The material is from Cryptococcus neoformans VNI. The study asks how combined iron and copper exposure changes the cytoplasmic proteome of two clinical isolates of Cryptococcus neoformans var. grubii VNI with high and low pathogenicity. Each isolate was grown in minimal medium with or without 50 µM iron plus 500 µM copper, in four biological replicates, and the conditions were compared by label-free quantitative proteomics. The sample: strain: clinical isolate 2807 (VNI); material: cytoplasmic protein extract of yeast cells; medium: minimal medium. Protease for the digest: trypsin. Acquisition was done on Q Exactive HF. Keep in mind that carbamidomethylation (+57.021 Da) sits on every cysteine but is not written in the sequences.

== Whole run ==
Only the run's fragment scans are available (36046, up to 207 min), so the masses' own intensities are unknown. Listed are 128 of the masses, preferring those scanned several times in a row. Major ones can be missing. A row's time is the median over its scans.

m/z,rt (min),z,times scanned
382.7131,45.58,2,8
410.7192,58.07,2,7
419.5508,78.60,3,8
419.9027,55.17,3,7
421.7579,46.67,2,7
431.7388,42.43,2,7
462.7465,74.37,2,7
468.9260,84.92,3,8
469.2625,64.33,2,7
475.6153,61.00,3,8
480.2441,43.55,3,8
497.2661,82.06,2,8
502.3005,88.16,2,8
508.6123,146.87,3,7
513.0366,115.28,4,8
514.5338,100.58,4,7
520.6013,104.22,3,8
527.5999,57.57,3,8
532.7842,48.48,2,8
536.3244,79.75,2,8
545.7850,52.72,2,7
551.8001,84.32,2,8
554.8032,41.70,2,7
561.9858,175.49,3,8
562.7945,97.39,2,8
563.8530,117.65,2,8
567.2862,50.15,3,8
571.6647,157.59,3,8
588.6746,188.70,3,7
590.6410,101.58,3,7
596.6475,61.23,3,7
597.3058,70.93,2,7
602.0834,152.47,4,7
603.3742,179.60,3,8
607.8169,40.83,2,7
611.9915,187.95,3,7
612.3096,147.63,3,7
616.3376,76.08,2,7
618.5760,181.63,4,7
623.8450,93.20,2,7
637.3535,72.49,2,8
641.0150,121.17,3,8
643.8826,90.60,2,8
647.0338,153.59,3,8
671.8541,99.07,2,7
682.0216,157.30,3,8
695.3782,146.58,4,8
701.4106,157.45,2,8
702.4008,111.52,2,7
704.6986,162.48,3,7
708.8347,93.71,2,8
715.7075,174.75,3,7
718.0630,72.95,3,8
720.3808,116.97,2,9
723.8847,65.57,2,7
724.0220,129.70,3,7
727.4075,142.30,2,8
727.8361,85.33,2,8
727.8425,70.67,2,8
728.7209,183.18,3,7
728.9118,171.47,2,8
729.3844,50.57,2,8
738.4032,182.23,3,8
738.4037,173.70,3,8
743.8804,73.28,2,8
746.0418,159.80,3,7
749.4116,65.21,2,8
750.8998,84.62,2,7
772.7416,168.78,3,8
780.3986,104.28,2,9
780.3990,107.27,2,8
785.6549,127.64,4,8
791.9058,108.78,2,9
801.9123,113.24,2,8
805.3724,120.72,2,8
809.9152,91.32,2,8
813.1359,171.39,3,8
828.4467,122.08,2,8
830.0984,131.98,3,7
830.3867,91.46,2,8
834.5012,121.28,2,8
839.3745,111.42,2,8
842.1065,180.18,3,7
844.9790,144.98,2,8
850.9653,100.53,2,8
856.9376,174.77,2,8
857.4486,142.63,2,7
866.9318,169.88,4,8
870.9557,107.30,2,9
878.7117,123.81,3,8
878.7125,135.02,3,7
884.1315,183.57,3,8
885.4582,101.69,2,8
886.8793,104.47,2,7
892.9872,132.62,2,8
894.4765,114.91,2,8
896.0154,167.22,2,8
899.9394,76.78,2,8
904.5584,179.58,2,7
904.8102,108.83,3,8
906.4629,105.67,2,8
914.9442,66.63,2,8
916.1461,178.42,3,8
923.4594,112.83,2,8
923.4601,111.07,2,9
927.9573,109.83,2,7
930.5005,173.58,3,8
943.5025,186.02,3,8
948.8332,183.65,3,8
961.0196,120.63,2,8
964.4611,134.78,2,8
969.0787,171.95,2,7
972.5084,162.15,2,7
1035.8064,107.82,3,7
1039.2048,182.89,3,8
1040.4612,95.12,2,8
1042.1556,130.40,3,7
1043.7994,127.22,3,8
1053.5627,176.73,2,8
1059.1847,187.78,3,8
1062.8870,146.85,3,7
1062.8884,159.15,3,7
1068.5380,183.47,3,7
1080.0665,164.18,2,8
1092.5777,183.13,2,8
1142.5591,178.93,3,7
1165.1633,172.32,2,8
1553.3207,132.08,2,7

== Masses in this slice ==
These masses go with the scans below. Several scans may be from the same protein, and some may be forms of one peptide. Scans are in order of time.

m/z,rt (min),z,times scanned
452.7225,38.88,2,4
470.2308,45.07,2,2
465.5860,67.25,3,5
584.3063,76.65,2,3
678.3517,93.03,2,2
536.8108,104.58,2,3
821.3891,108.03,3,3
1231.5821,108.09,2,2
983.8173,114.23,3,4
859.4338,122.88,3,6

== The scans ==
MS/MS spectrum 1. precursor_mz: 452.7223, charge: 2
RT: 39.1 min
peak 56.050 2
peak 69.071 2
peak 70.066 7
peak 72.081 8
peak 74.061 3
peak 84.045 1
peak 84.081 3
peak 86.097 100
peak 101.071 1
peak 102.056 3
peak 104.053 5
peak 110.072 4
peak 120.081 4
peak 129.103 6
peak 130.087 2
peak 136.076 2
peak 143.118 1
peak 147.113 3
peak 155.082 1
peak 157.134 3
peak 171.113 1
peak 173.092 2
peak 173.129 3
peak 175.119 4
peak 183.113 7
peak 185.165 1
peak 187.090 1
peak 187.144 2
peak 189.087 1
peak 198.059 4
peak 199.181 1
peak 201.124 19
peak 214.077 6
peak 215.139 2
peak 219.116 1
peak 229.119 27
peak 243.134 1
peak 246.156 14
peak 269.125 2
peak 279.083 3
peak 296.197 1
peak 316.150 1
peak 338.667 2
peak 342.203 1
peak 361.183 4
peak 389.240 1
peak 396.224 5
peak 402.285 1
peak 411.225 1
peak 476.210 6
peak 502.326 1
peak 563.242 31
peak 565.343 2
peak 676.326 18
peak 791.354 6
Matches:
1) LDISDDAR (confidence 99%)
Identified fragments: 86.097 is immonium L/I, 175.119 is y1+, 201.124 is a2+, 229.119 is b2+, 246.156 is y2+, 316.150 is int(DIS), 338.667 is y6++, 342.203 is b3+, 361.183 is y3+, 411.225 is b4-H2O+, 476.210 is y4+, 563.242 is y5+, 676.326 is y6+, 791.354 is y7+

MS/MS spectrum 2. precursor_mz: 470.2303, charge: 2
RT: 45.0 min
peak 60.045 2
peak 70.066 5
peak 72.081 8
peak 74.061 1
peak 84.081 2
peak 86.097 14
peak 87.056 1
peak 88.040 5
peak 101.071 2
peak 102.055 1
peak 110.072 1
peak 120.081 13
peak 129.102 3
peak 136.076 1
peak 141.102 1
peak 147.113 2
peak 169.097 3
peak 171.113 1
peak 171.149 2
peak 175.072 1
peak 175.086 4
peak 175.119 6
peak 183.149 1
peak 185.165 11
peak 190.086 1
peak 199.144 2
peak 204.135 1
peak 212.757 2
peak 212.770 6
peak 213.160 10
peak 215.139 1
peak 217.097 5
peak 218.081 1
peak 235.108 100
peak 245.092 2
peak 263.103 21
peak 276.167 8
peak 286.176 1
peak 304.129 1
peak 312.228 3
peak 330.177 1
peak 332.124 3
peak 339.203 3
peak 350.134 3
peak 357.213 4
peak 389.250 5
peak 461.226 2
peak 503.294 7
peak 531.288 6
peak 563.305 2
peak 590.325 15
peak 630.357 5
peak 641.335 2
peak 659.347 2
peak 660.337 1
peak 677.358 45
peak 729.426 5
Matches:
1) DFSSNITR (confidence 99%)
Identified fragments: 60.045 is immonium S, 74.061 is immonium T, 86.097 is immonium L/I, 87.056 is immonium N, 88.040 is a1+, 120.081 is immonium F, 175.072 is int(SS), 175.119 is y1+, 215.139 is int(IT), 235.108 is a2+, 245.092 is b2-H2O+, 263.103 is b2+, 276.167 is y2+, 330.177 is y6-H2O++, 332.124 is b3-H2O+, 350.134 is b3+, 389.250 is y3+, 461.226 is precursor-H2O++, 503.294 is y4+, 590.325 is y5+, 659.347 is y6-H2O+, 660.337 is y6-NH3+, 677.358 is y6+

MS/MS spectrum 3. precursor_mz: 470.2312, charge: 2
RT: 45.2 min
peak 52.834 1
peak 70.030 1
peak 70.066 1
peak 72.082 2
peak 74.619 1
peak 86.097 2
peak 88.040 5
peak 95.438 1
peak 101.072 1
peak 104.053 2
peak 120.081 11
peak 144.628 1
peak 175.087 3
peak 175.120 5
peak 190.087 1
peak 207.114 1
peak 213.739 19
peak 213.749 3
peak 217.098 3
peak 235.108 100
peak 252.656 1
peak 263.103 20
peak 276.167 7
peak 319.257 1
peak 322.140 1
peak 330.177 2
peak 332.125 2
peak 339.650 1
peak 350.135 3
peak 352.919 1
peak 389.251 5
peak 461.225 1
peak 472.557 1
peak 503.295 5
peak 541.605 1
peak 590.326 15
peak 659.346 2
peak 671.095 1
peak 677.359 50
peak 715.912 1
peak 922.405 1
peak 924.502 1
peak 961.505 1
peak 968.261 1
The same precursor as scan 2 and at about the same time. The peaks in common include scan 2's b2+, b3+, y1+, y2+, y3+, y4+, y5+ and y6+.
Matches:
1) DFSSNITR (confidence 99%)
Identified fragments: 86.097 is immonium L/I, 88.040 is a1+, 120.081 is immonium F, 175.120 is y1+, 235.108 is a2+, 263.103 is b2+, 276.167 is y2+, 322.140 is a3+, 330.177 is y6-H2O++, 332.125 is b3-H2O+, 350.135 is b3+, 389.251 is y3+, 461.225 is precursor-H2O++, 503.295 is y4+, 590.326 is y5+, 659.346 is y6-H2O+, 677.359 is y6+

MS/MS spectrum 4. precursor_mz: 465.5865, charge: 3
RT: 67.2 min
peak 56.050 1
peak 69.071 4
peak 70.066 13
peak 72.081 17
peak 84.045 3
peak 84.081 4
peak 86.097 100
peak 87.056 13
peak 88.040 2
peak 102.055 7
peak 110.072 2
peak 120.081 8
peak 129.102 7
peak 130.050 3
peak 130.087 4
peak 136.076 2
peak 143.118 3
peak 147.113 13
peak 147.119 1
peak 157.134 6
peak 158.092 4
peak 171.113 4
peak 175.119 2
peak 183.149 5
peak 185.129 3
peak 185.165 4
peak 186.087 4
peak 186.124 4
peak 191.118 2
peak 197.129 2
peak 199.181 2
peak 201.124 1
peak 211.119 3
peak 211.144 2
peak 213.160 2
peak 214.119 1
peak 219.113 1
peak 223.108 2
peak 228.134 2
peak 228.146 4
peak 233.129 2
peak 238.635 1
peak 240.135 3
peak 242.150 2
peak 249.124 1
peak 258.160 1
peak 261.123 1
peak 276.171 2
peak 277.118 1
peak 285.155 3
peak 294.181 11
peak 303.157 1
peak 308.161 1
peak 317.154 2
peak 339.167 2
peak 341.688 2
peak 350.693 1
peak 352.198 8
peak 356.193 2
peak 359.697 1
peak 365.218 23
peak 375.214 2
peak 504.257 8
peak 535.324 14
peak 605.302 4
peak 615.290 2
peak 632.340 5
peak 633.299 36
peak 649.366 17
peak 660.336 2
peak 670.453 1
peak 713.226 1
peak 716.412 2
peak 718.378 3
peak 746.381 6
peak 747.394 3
Matches:
1) ARFEEINAVAFK (confidence 99%)
Identified fragments: 72.081 is immonium V, 84.045 is immonium E-H2O, 84.081 is immonium K-NH3, 86.097 is immonium L/I, 87.056 is immonium N, 102.055 is immonium E, 120.081 is immonium F, 129.102 is y1-H2O+, 130.087 is y1-NH3+, 143.118 is int(AV-CO), 147.113 is y1+, 158.092 is int(NA-CO), 171.113 is int(AV), 186.087 is int(NA), 191.118 is int(AF-CO), 211.119 is b2-NH3+, 219.113 is int(AF), 228.134 is int(IN), 228.146 is b2+, 242.150 is int(AVA), 249.124 is int(FE-CO), 276.171 is y2-H2O+, 277.118 is int(FE), 285.155 is int(NAV), 294.181 is y2+, 317.154 is b5++, 356.193 is int(NAVA), 365.218 is y3+, 375.214 is b3+, 504.257 is b4+, 535.324 is y5+, 605.302 is a5+, 615.290 is b5-H2O+, 632.340 is y6-NH3+, 633.299 is b5+, 649.366 is y6+, 746.381 is b6+

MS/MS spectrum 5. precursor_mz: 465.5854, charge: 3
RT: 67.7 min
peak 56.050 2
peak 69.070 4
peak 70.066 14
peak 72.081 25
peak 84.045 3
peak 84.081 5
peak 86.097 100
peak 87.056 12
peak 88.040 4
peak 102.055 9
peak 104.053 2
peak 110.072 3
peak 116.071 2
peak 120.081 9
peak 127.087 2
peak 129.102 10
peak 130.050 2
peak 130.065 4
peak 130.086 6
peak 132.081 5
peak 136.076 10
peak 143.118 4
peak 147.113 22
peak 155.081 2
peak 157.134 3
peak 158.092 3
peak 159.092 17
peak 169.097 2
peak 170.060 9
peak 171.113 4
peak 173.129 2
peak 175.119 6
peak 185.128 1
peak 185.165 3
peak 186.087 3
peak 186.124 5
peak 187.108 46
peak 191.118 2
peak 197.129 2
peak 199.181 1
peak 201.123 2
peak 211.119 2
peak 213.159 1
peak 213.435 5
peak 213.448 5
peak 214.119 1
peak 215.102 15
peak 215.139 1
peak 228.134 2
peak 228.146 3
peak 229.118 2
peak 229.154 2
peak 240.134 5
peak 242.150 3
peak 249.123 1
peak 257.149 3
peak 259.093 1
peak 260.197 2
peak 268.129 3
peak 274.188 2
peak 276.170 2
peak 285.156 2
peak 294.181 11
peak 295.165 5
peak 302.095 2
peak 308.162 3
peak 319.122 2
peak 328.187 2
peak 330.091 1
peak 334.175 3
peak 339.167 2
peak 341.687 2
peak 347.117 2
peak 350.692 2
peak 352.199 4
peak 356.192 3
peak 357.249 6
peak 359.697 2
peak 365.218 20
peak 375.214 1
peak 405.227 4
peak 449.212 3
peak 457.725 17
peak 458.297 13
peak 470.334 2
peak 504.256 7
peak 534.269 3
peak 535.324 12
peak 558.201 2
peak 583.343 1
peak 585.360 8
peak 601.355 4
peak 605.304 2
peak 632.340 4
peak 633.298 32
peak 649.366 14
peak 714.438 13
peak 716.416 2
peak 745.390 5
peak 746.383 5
The same precursor as scan 4 and at about the same time. The peaks in common include scan 4's b4+, b5+, b6+, y1+, y2+, y3+, y5+ and y6+.
Matches:
1) ARFEEINAVAFK (confidence 99%)
Identified fragments: 72.081 is immonium V, 84.045 is immonium E-H2O, 84.081 is immonium K-NH3, 86.097 is immonium L/I, 87.056 is immonium N, 102.055 is immonium E, 120.081 is immonium F, 129.102 is y1-H2O+, 130.086 is y1-NH3+, 143.118 is int(AV-CO), 147.113 is y1+, 158.092 is int(NA-CO), 171.113 is int(AV), 186.087 is int(NA), 211.119 is b2-NH3+, 228.134 is int(IN), 228.146 is b2+, 242.150 is int(AVA), 259.093 is int(EE), 276.170 is y2-H2O+, 285.156 is int(NAV), 294.181 is y2+, 356.192 is int(NAVA), 365.218 is y3+, 375.214 is b3+, 457.725 is b8-NH3++, 504.256 is b4+, 535.324 is y5+, 605.304 is a5+, 632.340 is y6-NH3+, 633.298 is b5+, 649.366 is y6+, 746.383 is b6+
Probable second peptide in the scan: WCDLPIK, charge 2, m/z 466.24; its peaks: 260.197 is y2+, 347.117 is b2+, 357.249 is y3+, 470.334 is y4+, 585.360 is y5+, 745.390 is y6+

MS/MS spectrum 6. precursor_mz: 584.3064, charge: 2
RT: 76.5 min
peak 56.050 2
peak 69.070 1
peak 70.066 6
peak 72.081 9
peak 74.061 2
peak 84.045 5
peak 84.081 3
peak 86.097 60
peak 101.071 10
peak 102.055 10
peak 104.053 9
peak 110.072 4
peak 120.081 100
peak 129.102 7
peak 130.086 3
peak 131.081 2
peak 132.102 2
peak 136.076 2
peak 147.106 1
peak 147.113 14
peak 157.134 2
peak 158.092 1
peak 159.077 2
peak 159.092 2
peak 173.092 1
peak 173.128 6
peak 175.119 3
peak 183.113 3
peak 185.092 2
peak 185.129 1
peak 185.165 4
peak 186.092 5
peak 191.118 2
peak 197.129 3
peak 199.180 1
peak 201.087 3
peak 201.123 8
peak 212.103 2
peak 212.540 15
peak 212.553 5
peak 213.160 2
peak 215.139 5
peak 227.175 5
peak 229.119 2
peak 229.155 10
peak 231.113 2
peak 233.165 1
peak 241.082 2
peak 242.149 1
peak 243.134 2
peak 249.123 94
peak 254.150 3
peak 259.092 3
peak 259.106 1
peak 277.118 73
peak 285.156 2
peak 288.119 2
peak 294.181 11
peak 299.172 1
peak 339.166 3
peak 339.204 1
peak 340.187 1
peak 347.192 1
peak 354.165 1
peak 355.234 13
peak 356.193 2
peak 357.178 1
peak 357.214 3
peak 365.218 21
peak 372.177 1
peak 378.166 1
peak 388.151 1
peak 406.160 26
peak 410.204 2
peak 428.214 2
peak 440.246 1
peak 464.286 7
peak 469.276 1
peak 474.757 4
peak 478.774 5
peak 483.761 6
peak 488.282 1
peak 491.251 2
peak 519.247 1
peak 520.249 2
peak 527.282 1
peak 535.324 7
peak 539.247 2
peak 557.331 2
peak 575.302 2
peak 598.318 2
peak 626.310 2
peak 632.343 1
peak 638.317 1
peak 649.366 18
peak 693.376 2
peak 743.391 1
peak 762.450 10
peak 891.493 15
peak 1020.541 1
Compared with scan 5, this peptide measures about 227.14 Da lighter. Recurring here: that scan's y1+, y2+, y3+, y5+ and y6+. Shifted by that mass: that scan's b4+ to 277.118 (b2+ here), b5+ to 406.160 (b3+ here), b6+ to 519.247 (b4+ here).
Matches:
1) FEEINAVAFK (confidence 99%)
Identified fragments: 72.081 is immonium V, 84.045 is immonium E-H2O, 84.081 is immonium K-NH3, 86.097 is immonium L/I, 102.055 is immonium E, 120.081 is immonium F, 129.102 is y1-H2O+, 130.086 is y1-NH3+, 147.113 is y1+, 215.139 is int(EI-CO), 241.082 is int(EE-H2O), 242.149 is int(AVA), 243.134 is int(EI), 249.123 is a2+, 259.092 is int(EE), 259.106 is b2-H2O+, 277.118 is b2+, 285.156 is int(NAV), 294.181 is y2+, 299.172 is int(INA), 339.166 is int(EIN-H2O), 354.165 is int(EEI-H2O), 356.193 is int(NAVA), 357.178 is int(EIN), 365.218 is y3+, 372.177 is int(EEI), 378.166 is a3+, 388.151 is b3-H2O+, 406.160 is b3+, 428.214 is int(EINA), 464.286 is y4+, 491.251 is a4+, 519.247 is b4+, 535.324 is y5+, 575.302 is precursor-H2O++, 632.343 is y6-NH3+, 649.366 is y6+, 762.450 is y7+, 891.493 is y8+, 1020.541 is y9+

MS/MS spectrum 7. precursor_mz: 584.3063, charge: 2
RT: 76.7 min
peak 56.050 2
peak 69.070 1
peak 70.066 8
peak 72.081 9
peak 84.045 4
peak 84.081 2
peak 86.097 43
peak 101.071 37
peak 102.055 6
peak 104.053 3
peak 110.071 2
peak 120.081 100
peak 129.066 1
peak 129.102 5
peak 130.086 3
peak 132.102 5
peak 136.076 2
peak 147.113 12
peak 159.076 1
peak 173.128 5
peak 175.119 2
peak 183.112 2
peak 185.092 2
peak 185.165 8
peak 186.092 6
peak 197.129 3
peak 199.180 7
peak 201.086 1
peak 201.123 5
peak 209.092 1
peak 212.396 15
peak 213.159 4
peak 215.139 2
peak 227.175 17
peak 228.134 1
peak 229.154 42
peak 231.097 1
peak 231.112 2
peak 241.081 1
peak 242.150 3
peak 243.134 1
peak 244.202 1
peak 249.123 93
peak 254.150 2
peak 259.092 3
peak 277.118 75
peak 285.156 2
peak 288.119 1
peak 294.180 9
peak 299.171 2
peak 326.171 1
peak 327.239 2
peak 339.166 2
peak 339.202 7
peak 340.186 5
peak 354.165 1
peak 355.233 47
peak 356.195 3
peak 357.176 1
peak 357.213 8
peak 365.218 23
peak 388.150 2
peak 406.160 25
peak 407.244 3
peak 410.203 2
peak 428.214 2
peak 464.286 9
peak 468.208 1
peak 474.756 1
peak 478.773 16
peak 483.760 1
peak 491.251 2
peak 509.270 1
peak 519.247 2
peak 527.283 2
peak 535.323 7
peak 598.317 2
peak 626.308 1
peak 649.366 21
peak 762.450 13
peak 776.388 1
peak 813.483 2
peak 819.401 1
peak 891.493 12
Same precursor as scan 6 and at about the same time. Shared peaks include scan 6's y1+, y2+, y3+, y4+, y5+, y6+, y7+ and y8+.
Matches:
1) FEEINAVAFK (confidence 99%)
Identified fragments: 72.081 is immonium V, 84.045 is immonium E-H2O, 84.081 is immonium K-NH3, 86.097 is immonium L/I, 102.055 is immonium E, 120.081 is immonium F, 129.102 is y1-H2O+, 130.086 is y1-NH3+, 147.113 is y1+, 215.139 is int(EI-CO), 228.134 is int(IN), 231.097 is int(EE-CO), 241.081 is int(EE-H2O), 242.150 is int(AVA), 243.134 is int(EI), 249.123 is a2+, 259.092 is int(EE), 277.118 is b2+, 285.156 is int(NAV), 294.180 is y2+, 299.171 is int(INA), 339.166 is int(EIN-H2O), 356.195 is int(NAVA), 357.176 is int(EIN), 365.218 is y3+, 388.150 is b3-H2O+, 406.160 is b3+, 428.214 is int(EINA), 464.286 is y4+, 491.251 is a4+, 519.247 is b4+, 535.323 is y5+, 649.366 is y6+, 762.450 is y7+, 891.493 is y8+

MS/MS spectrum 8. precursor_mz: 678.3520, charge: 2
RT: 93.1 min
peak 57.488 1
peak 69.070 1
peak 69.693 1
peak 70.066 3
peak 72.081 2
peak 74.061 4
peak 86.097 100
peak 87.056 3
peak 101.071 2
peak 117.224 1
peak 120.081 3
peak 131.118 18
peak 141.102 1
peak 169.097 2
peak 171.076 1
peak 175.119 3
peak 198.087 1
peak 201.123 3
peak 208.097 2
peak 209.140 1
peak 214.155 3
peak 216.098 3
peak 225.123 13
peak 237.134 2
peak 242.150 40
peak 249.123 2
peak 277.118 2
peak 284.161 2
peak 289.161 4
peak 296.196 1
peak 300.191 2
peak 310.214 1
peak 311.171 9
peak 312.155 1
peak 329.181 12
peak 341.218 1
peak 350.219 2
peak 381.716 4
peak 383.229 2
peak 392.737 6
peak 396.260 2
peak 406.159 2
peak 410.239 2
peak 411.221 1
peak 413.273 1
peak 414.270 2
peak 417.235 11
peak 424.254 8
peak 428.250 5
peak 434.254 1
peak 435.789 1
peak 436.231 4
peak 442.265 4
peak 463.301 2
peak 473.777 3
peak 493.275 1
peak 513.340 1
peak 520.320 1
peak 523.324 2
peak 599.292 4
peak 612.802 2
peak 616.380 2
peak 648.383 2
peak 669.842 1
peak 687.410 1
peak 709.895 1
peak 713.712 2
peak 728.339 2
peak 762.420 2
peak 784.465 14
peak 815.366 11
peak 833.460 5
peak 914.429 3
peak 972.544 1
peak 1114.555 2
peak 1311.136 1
Matches:
1) IQSLVSEYFGGR (confidence 99%)
Identified fragments: 72.081 is immonium V, 86.097 is immonium L/I, 101.071 is immonium Q, 120.081 is immonium F, 175.119 is y1+, 198.087 is int(QS-H2O), 201.123 is int(SL), 214.155 is a2+, 216.098 is int(QS), 225.123 is b2-NH3+, 242.150 is b2+, 289.161 is y3+, 300.191 is int(SLV), 311.171 is b3-H2O+, 312.155 is b3-NH3+, 329.181 is b3+, 414.270 is a4+, 424.254 is b4-H2O+, 428.250 is int(QSLV), 436.231 is y4+, 442.265 is b4+, 523.324 is b5-H2O+, 599.292 is y5+, 612.802 is y11-H2O++, 669.842 is precursor-NH3++, 728.339 is y6+, 815.366 is y7+, 914.429 is y8+, 1114.555 is y10+
Probable second peptide in the scan: HVILGQNAILSTPAGSALIR, charge 3, m/z 677.73; its peaks: 237.134 is b2+, 350.219 is b3+, 463.301 is b4+, 520.320 is b5+, 616.380 is y6+, 648.383 is b6+, 687.410 is y7+, 762.420 is b7+, 784.465 is y8+, 833.460 is b8+, 972.544 is y10+

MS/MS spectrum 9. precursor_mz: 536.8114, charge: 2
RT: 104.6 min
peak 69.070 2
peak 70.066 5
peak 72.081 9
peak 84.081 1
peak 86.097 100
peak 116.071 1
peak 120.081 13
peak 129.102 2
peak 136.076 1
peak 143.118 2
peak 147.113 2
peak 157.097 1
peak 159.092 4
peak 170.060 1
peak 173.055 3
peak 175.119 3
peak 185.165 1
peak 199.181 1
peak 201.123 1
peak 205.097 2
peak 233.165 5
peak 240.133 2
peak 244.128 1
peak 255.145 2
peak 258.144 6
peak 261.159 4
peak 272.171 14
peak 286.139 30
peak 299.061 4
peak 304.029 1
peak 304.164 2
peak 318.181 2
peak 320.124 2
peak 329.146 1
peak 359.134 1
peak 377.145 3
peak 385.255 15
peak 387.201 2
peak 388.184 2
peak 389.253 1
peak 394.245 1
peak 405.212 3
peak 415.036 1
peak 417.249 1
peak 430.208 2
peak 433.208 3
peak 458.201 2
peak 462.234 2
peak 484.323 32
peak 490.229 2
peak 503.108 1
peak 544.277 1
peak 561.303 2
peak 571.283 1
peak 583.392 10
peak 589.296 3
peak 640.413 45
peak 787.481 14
Matches:
1) GDIFGVVLPR (confidence 99%)
Identified fragments: 70.066 is immonium P, 72.081 is immonium V, 86.097 is immonium L/I, 120.081 is immonium F, 129.102 is int(GV-CO), 157.097 is int(GV), 173.055 is b2+, 175.119 is y1+, 205.097 is int(FG), 233.165 is int(IF-CO), 255.145 is y2-NH3+, 258.144 is a3+, 261.159 is int(IF), 272.171 is y2+, 286.139 is b3+, 304.164 is int(FGV), 318.181 is int(IFG), 385.255 is y3+, 394.245 is y7++, 405.212 is a4+, 417.249 is int(IFGV), 433.208 is b4+, 462.234 is a5+, 484.323 is y4+, 490.229 is b5+, 561.303 is a6+, 571.283 is b6-H2O+, 583.392 is y5+, 589.296 is b6+, 640.413 is y6+, 787.481 is y7+

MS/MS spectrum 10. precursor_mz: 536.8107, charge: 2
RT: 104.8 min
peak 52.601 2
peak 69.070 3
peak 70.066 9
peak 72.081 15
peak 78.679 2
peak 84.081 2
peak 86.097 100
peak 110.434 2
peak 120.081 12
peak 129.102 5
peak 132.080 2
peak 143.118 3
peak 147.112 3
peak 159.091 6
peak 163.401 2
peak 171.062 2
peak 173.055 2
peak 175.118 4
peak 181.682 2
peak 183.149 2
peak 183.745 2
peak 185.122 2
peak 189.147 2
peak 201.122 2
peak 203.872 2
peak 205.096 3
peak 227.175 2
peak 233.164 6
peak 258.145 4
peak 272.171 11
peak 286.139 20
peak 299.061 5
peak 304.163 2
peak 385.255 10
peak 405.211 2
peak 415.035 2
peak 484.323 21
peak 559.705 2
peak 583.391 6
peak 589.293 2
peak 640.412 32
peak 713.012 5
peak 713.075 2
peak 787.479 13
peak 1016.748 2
The same precursor as scan 9 and at about the same time. Shared peaks include that scan's b6+, y1+, y2+, y3+, y4+, y5+, y6+ and y7+.
Matches:
1) GDIFGVVLPR (confidence 99%)
Identified fragments: 70.066 is immonium P, 72.081 is immonium V, 86.097 is immonium L/I, 120.081 is immonium F, 173.055 is b2+, 175.118 is y1+, 205.096 is int(FG), 258.145 is a3+, 272.171 is y2+, 286.139 is b3+, 304.163 is int(FGV), 385.255 is y3+, 484.323 is y4+, 583.391 is y5+, 589.293 is b6+, 640.412 is y6+, 787.479 is y7+

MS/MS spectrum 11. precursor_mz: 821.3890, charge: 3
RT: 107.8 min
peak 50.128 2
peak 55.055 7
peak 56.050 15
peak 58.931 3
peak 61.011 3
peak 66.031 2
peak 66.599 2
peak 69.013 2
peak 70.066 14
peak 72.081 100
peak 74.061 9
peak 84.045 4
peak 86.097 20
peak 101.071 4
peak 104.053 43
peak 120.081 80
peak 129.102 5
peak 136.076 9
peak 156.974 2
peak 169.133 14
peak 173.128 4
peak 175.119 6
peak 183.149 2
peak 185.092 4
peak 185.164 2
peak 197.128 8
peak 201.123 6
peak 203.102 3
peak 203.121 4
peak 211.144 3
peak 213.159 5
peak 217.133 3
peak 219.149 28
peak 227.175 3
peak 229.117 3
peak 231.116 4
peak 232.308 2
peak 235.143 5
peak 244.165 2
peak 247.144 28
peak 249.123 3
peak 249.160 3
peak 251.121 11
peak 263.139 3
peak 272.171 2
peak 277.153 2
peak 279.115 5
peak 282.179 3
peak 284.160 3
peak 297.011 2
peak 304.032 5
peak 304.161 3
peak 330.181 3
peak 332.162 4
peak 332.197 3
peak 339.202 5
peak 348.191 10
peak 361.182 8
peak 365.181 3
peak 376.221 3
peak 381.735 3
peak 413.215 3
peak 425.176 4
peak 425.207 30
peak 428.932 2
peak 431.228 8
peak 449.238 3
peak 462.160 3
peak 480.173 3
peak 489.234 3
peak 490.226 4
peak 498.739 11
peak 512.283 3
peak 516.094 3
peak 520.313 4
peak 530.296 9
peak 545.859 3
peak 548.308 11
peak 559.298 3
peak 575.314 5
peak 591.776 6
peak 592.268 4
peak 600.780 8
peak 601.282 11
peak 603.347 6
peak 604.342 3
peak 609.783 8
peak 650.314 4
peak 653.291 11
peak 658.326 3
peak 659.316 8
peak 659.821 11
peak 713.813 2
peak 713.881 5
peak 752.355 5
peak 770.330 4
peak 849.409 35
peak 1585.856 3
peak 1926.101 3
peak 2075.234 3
Matches:
1) VFTTVEDNQTTVMFPVYEGER (confidence 99%)
Identified fragments: 70.066 is immonium P, 72.081 is immonium V, 74.061 is immonium T, 84.045 is immonium E-H2O, 101.071 is immonium Q, 104.053 is immonium M, 120.081 is immonium F, 136.076 is immonium Y, 169.133 is int(PV-CO), 173.128 is int(TV-CO), 175.119 is y1+, 185.092 is int(TT-H2O), 197.128 is int(PV), 201.123 is int(TV), 203.102 is int(TT), 203.121 is int(VM-CO), 219.149 is a2+, 229.117 is int(VE), 231.116 is int(VM), 235.143 is int(VY-CO), 247.144 is b2+, 249.123 is int(FT), 251.121 is int(MF-CO), 263.139 is int(VY), 279.115 is int(MF), 304.161 is y2+, 330.181 is b3-H2O+, 332.162 is int(TVM), 348.191 is b3+, 361.182 is y3+, 425.207 is y7++, 431.228 is b4-H2O+, 449.238 is b4+, 489.234 is int(PVYE), 490.226 is y4+, 498.739 is y8++, 520.313 is a5+, 530.296 is b5-H2O+, 548.308 is b5+, 653.291 is y5+, 752.355 is y6+, 849.409 is y7+

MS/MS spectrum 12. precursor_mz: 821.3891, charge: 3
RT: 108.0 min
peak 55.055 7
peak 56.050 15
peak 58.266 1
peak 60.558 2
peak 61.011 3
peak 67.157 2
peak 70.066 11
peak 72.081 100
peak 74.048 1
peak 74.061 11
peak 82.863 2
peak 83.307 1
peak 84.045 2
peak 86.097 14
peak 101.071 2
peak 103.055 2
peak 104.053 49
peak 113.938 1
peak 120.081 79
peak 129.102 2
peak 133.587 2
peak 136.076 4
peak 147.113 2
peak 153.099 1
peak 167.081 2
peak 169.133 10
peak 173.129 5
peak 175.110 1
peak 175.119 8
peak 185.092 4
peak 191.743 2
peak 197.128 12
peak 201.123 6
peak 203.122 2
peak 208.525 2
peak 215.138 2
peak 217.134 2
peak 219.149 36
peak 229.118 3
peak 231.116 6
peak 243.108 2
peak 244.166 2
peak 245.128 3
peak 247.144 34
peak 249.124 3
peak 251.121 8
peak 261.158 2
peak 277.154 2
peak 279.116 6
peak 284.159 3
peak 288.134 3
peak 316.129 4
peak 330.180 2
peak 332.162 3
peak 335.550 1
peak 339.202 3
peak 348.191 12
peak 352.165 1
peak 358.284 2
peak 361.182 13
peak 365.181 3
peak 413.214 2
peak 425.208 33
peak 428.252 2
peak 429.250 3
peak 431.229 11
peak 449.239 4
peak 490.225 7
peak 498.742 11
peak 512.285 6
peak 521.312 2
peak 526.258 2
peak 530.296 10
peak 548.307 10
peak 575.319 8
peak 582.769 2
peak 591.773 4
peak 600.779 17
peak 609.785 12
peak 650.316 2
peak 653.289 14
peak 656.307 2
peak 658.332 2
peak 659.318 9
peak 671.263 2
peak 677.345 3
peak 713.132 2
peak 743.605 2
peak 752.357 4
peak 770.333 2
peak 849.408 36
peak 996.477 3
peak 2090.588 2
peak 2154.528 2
Same precursor as scan 11 and at about the same time. Recurring here: that scan's y1+, y3+, y4+, y5+, y6+, y7+, y7++ and y8++.
Matches:
1) VFTTVEDNQTTVMFPVYEGER (confidence 99%)
Identified fragments: 70.066 is immonium P, 72.081 is immonium V, 74.061 is immonium T, 84.045 is immonium E-H2O, 101.071 is immonium Q, 104.053 is immonium M, 120.081 is immonium F, 136.076 is immonium Y, 169.133 is int(PV-CO), 173.129 is int(TV-CO), 175.119 is y1+, 197.128 is int(PV), 201.123 is int(TV), 203.122 is int(VM-CO), 217.134 is int(FP-CO), 219.149 is a2+, 229.118 is int(VE), 231.116 is int(VM), 243.108 is int(NQ), 245.128 is int(FP), 247.144 is b2+, 249.124 is int(FT), 251.121 is int(MF-CO), 279.116 is int(MF), 330.180 is b3-H2O+, 332.162 is int(TVM), 348.191 is b3+, 361.182 is y3+, 425.208 is y7++, 431.229 is b4-H2O+, 449.239 is b4+, 490.225 is y4+, 498.742 is y8++, 530.296 is b5-H2O+, 548.307 is b5+, 653.289 is y5+, 677.345 is b6+, 752.357 is y6+, 849.408 is y7+, 996.477 is y8+

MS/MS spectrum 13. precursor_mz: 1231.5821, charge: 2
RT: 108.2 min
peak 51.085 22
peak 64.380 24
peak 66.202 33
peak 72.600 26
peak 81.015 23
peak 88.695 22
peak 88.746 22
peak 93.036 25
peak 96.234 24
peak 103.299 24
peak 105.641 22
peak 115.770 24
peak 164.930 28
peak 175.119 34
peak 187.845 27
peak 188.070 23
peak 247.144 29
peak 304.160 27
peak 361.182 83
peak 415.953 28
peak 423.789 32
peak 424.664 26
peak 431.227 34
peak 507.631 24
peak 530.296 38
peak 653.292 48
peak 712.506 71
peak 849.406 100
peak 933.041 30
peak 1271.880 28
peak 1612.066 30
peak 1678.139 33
The same neutral mass as scan 12, in a different charge state and at about the same time. Shared peaks include that scan's b2+, y1+, y3+, y5+ and y7+.
Matches:
1) VFTTVEDNQTTVMFPVYEGER (confidence 90%)
Identified fragments: 175.119 is y1+, 247.144 is b2+, 304.160 is y2+, 361.182 is y3+, 431.227 is b4-H2O+, 530.296 is b5-H2O+, 653.292 is y5+, 849.406 is y7+

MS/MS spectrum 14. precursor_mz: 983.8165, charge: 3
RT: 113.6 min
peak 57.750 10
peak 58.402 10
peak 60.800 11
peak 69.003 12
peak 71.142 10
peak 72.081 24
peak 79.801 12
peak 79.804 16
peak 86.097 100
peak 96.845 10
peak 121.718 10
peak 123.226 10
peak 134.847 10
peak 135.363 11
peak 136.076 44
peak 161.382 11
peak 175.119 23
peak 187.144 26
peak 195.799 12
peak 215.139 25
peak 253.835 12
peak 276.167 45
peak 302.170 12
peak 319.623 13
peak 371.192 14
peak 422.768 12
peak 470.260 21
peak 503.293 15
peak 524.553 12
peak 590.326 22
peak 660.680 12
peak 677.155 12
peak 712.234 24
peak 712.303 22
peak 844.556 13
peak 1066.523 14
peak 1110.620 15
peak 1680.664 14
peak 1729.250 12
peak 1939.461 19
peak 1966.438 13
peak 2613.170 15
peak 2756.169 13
Against scan 3, the neutral mass is about 2009.98 Da heavier. The peaks in common include scan 3's y1+, y2+, y4+ and y5+.
Matches:
1) TLSSVTQTTVEVDSLYQGTDFSSNITR (confidence 90%)
Identified fragments: 72.081 is immonium V, 86.097 is immonium L/I, 136.076 is immonium Y, 175.119 is y1+, 187.144 is a2+, 215.139 is b2+, 276.167 is y2+, 302.170 is b3+, 371.192 is b4-H2O+, 470.260 is b5-H2O+, 503.293 is y4+, 590.326 is y5+

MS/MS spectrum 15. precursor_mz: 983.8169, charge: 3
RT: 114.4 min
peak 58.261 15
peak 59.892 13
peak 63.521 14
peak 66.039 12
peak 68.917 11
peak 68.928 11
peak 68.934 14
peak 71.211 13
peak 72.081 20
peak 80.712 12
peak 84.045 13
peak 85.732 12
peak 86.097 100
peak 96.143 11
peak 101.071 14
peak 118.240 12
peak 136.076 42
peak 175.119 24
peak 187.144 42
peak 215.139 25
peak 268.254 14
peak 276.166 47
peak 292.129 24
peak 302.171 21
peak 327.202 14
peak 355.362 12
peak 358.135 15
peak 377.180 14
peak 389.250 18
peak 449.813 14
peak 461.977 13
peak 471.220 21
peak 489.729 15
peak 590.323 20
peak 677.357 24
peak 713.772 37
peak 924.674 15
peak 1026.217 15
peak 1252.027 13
Same precursor as scan 14. Shared peaks include that scan's b2+, b3+, y1+, y2+ and y5+.
Matches:
1) TLSSVTQTTVEVDSLYQGTDFSSNITR (confidence 90%)
Identified fragments: 72.081 is immonium V, 84.045 is immonium E-H2O, 86.097 is immonium L/I, 101.071 is immonium Q, 136.076 is immonium Y, 175.119 is y1+, 187.144 is a2+, 215.139 is b2+, 276.166 is y2+, 292.129 is int(YQ), 302.171 is b3+, 389.250 is y3+, 590.323 is y5+, 677.357 is y6+

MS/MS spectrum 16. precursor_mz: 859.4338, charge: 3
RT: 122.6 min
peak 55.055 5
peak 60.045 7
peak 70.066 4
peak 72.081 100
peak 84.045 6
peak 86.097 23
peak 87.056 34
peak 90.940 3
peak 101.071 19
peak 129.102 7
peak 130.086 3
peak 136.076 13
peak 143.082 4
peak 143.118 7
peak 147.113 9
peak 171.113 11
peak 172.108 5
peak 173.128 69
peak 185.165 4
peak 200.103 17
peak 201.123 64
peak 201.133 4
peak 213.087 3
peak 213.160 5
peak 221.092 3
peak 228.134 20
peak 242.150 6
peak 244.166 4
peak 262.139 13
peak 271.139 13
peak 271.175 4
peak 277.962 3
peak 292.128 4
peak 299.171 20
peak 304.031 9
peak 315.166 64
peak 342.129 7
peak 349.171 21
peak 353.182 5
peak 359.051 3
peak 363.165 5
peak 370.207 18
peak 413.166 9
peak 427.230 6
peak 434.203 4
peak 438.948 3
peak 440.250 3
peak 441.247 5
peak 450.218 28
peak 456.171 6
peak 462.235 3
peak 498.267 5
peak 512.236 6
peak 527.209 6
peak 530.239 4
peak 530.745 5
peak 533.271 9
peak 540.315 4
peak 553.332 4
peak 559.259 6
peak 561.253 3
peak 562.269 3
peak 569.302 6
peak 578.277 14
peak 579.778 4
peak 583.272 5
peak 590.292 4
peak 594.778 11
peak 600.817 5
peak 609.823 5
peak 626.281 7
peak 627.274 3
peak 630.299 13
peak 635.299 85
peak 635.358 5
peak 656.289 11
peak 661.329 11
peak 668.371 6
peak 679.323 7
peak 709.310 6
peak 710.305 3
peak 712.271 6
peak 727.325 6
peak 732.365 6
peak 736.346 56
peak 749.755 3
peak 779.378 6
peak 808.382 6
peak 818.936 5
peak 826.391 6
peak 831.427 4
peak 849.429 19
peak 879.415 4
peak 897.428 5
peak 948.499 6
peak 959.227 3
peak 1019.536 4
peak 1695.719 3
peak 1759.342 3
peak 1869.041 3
Matches:
1) SINPDEAVAYGAAVQAAVLTGQTSDK (confidence 99%)
Identified fragments: 60.045 is a1+, 70.066 is immonium P, 72.081 is immonium V, 84.045 is immonium E-H2O, 86.097 is immonium L/I, 87.056 is immonium N, 101.071 is immonium Q, 129.102 is y1-H2O+, 130.086 is y1-NH3+, 136.076 is immonium Y, 143.082 is int(AA), 143.118 is int(AV-CO), 147.113 is y1+, 171.113 is int(AV), 172.108 is int(QA-CO), 173.128 is a2+, 185.165 is int(VL-CO), 200.103 is int(QA), 201.123 is b2+, 213.087 is int(PD), 213.160 is int(VL), 221.092 is int(YG), 228.134 is int(IN), 242.150 is int(AVA), 262.139 is y2+, 271.139 is int(QAA), 292.128 is int(AYG), 299.171 is int(AVQ), 315.166 is b3+, 342.129 is int(PDE), 349.171 is y3+, 363.165 is int(AYGA), 370.207 is int(AAVQ), 413.166 is int(PDEA), 450.218 is y4+, 456.171 is int(NPDE), 512.236 is int(PDEAV), 561.253 is y5-NH3+, 578.277 is y5+, 583.272 is int(PDEAVA), 600.817 is y12-H2O++, 609.823 is y12++, 635.299 is y6+, 656.289 is b6+, 709.310 is b7-H2O+, 710.305 is b7-NH3+, 727.325 is b7+, 736.346 is y7+, 808.382 is b8-H2O+, 826.391 is b8+, 831.427 is y8-H2O+, 849.429 is y8+, 879.415 is b9-H2O+, 897.428 is b9+, 948.499 is y9+, 1019.536 is y10+

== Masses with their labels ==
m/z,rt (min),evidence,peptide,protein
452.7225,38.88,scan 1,LDISDDAR,non-chaperonin molecular chaperone ATPase (J9VEL7)
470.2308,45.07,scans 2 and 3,DFSSNITR,non-chaperonin molecular chaperone ATPase (J9VEL7)
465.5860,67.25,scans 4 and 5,ARFEEINAVAFK,non-chaperonin molecular chaperone ATPase (J9VEL7)
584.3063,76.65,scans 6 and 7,FEEINAVAFK,non-chaperonin molecular chaperone ATPase (J9VEL7)
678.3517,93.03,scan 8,IQSLVSEYFGGR,non-chaperonin molecular chaperone ATPase (J9VEL7)
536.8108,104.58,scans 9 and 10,GDIFGVVLPR,non-chaperonin molecular chaperone ATPase (J9VEL7)
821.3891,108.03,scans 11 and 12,VFTTVEDNQTTVMFPVYEGER,non-chaperonin molecular chaperone ATPase (J9VEL7)
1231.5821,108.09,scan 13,VFTTVEDNQTTVMFPVYEGER,non-chaperonin molecular chaperone ATPase (J9VEL7)
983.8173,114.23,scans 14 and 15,TLSSVTQTTVEVDSLYQGTDFSSNITR,non-chaperonin molecular chaperone ATPase (J9VEL7)
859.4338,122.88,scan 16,SINPDEAVAYGAAVQAAVLTGQTSDK,non-chaperonin molecular chaperone ATPase (J9VEL7)

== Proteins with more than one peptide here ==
- Scans 1, 2, 3, 4, 5, 6, 7, 8, 9, 10, 11, 12, 13, 14, 15 and 16: 9 peptides of non-chaperonin molecular chaperone ATPase (CNAG_00334, J9VEL7). These scans cover residues 255-262, 277-315, 350-361, 366-391, 411-420 and 431-451 of its 614 residues.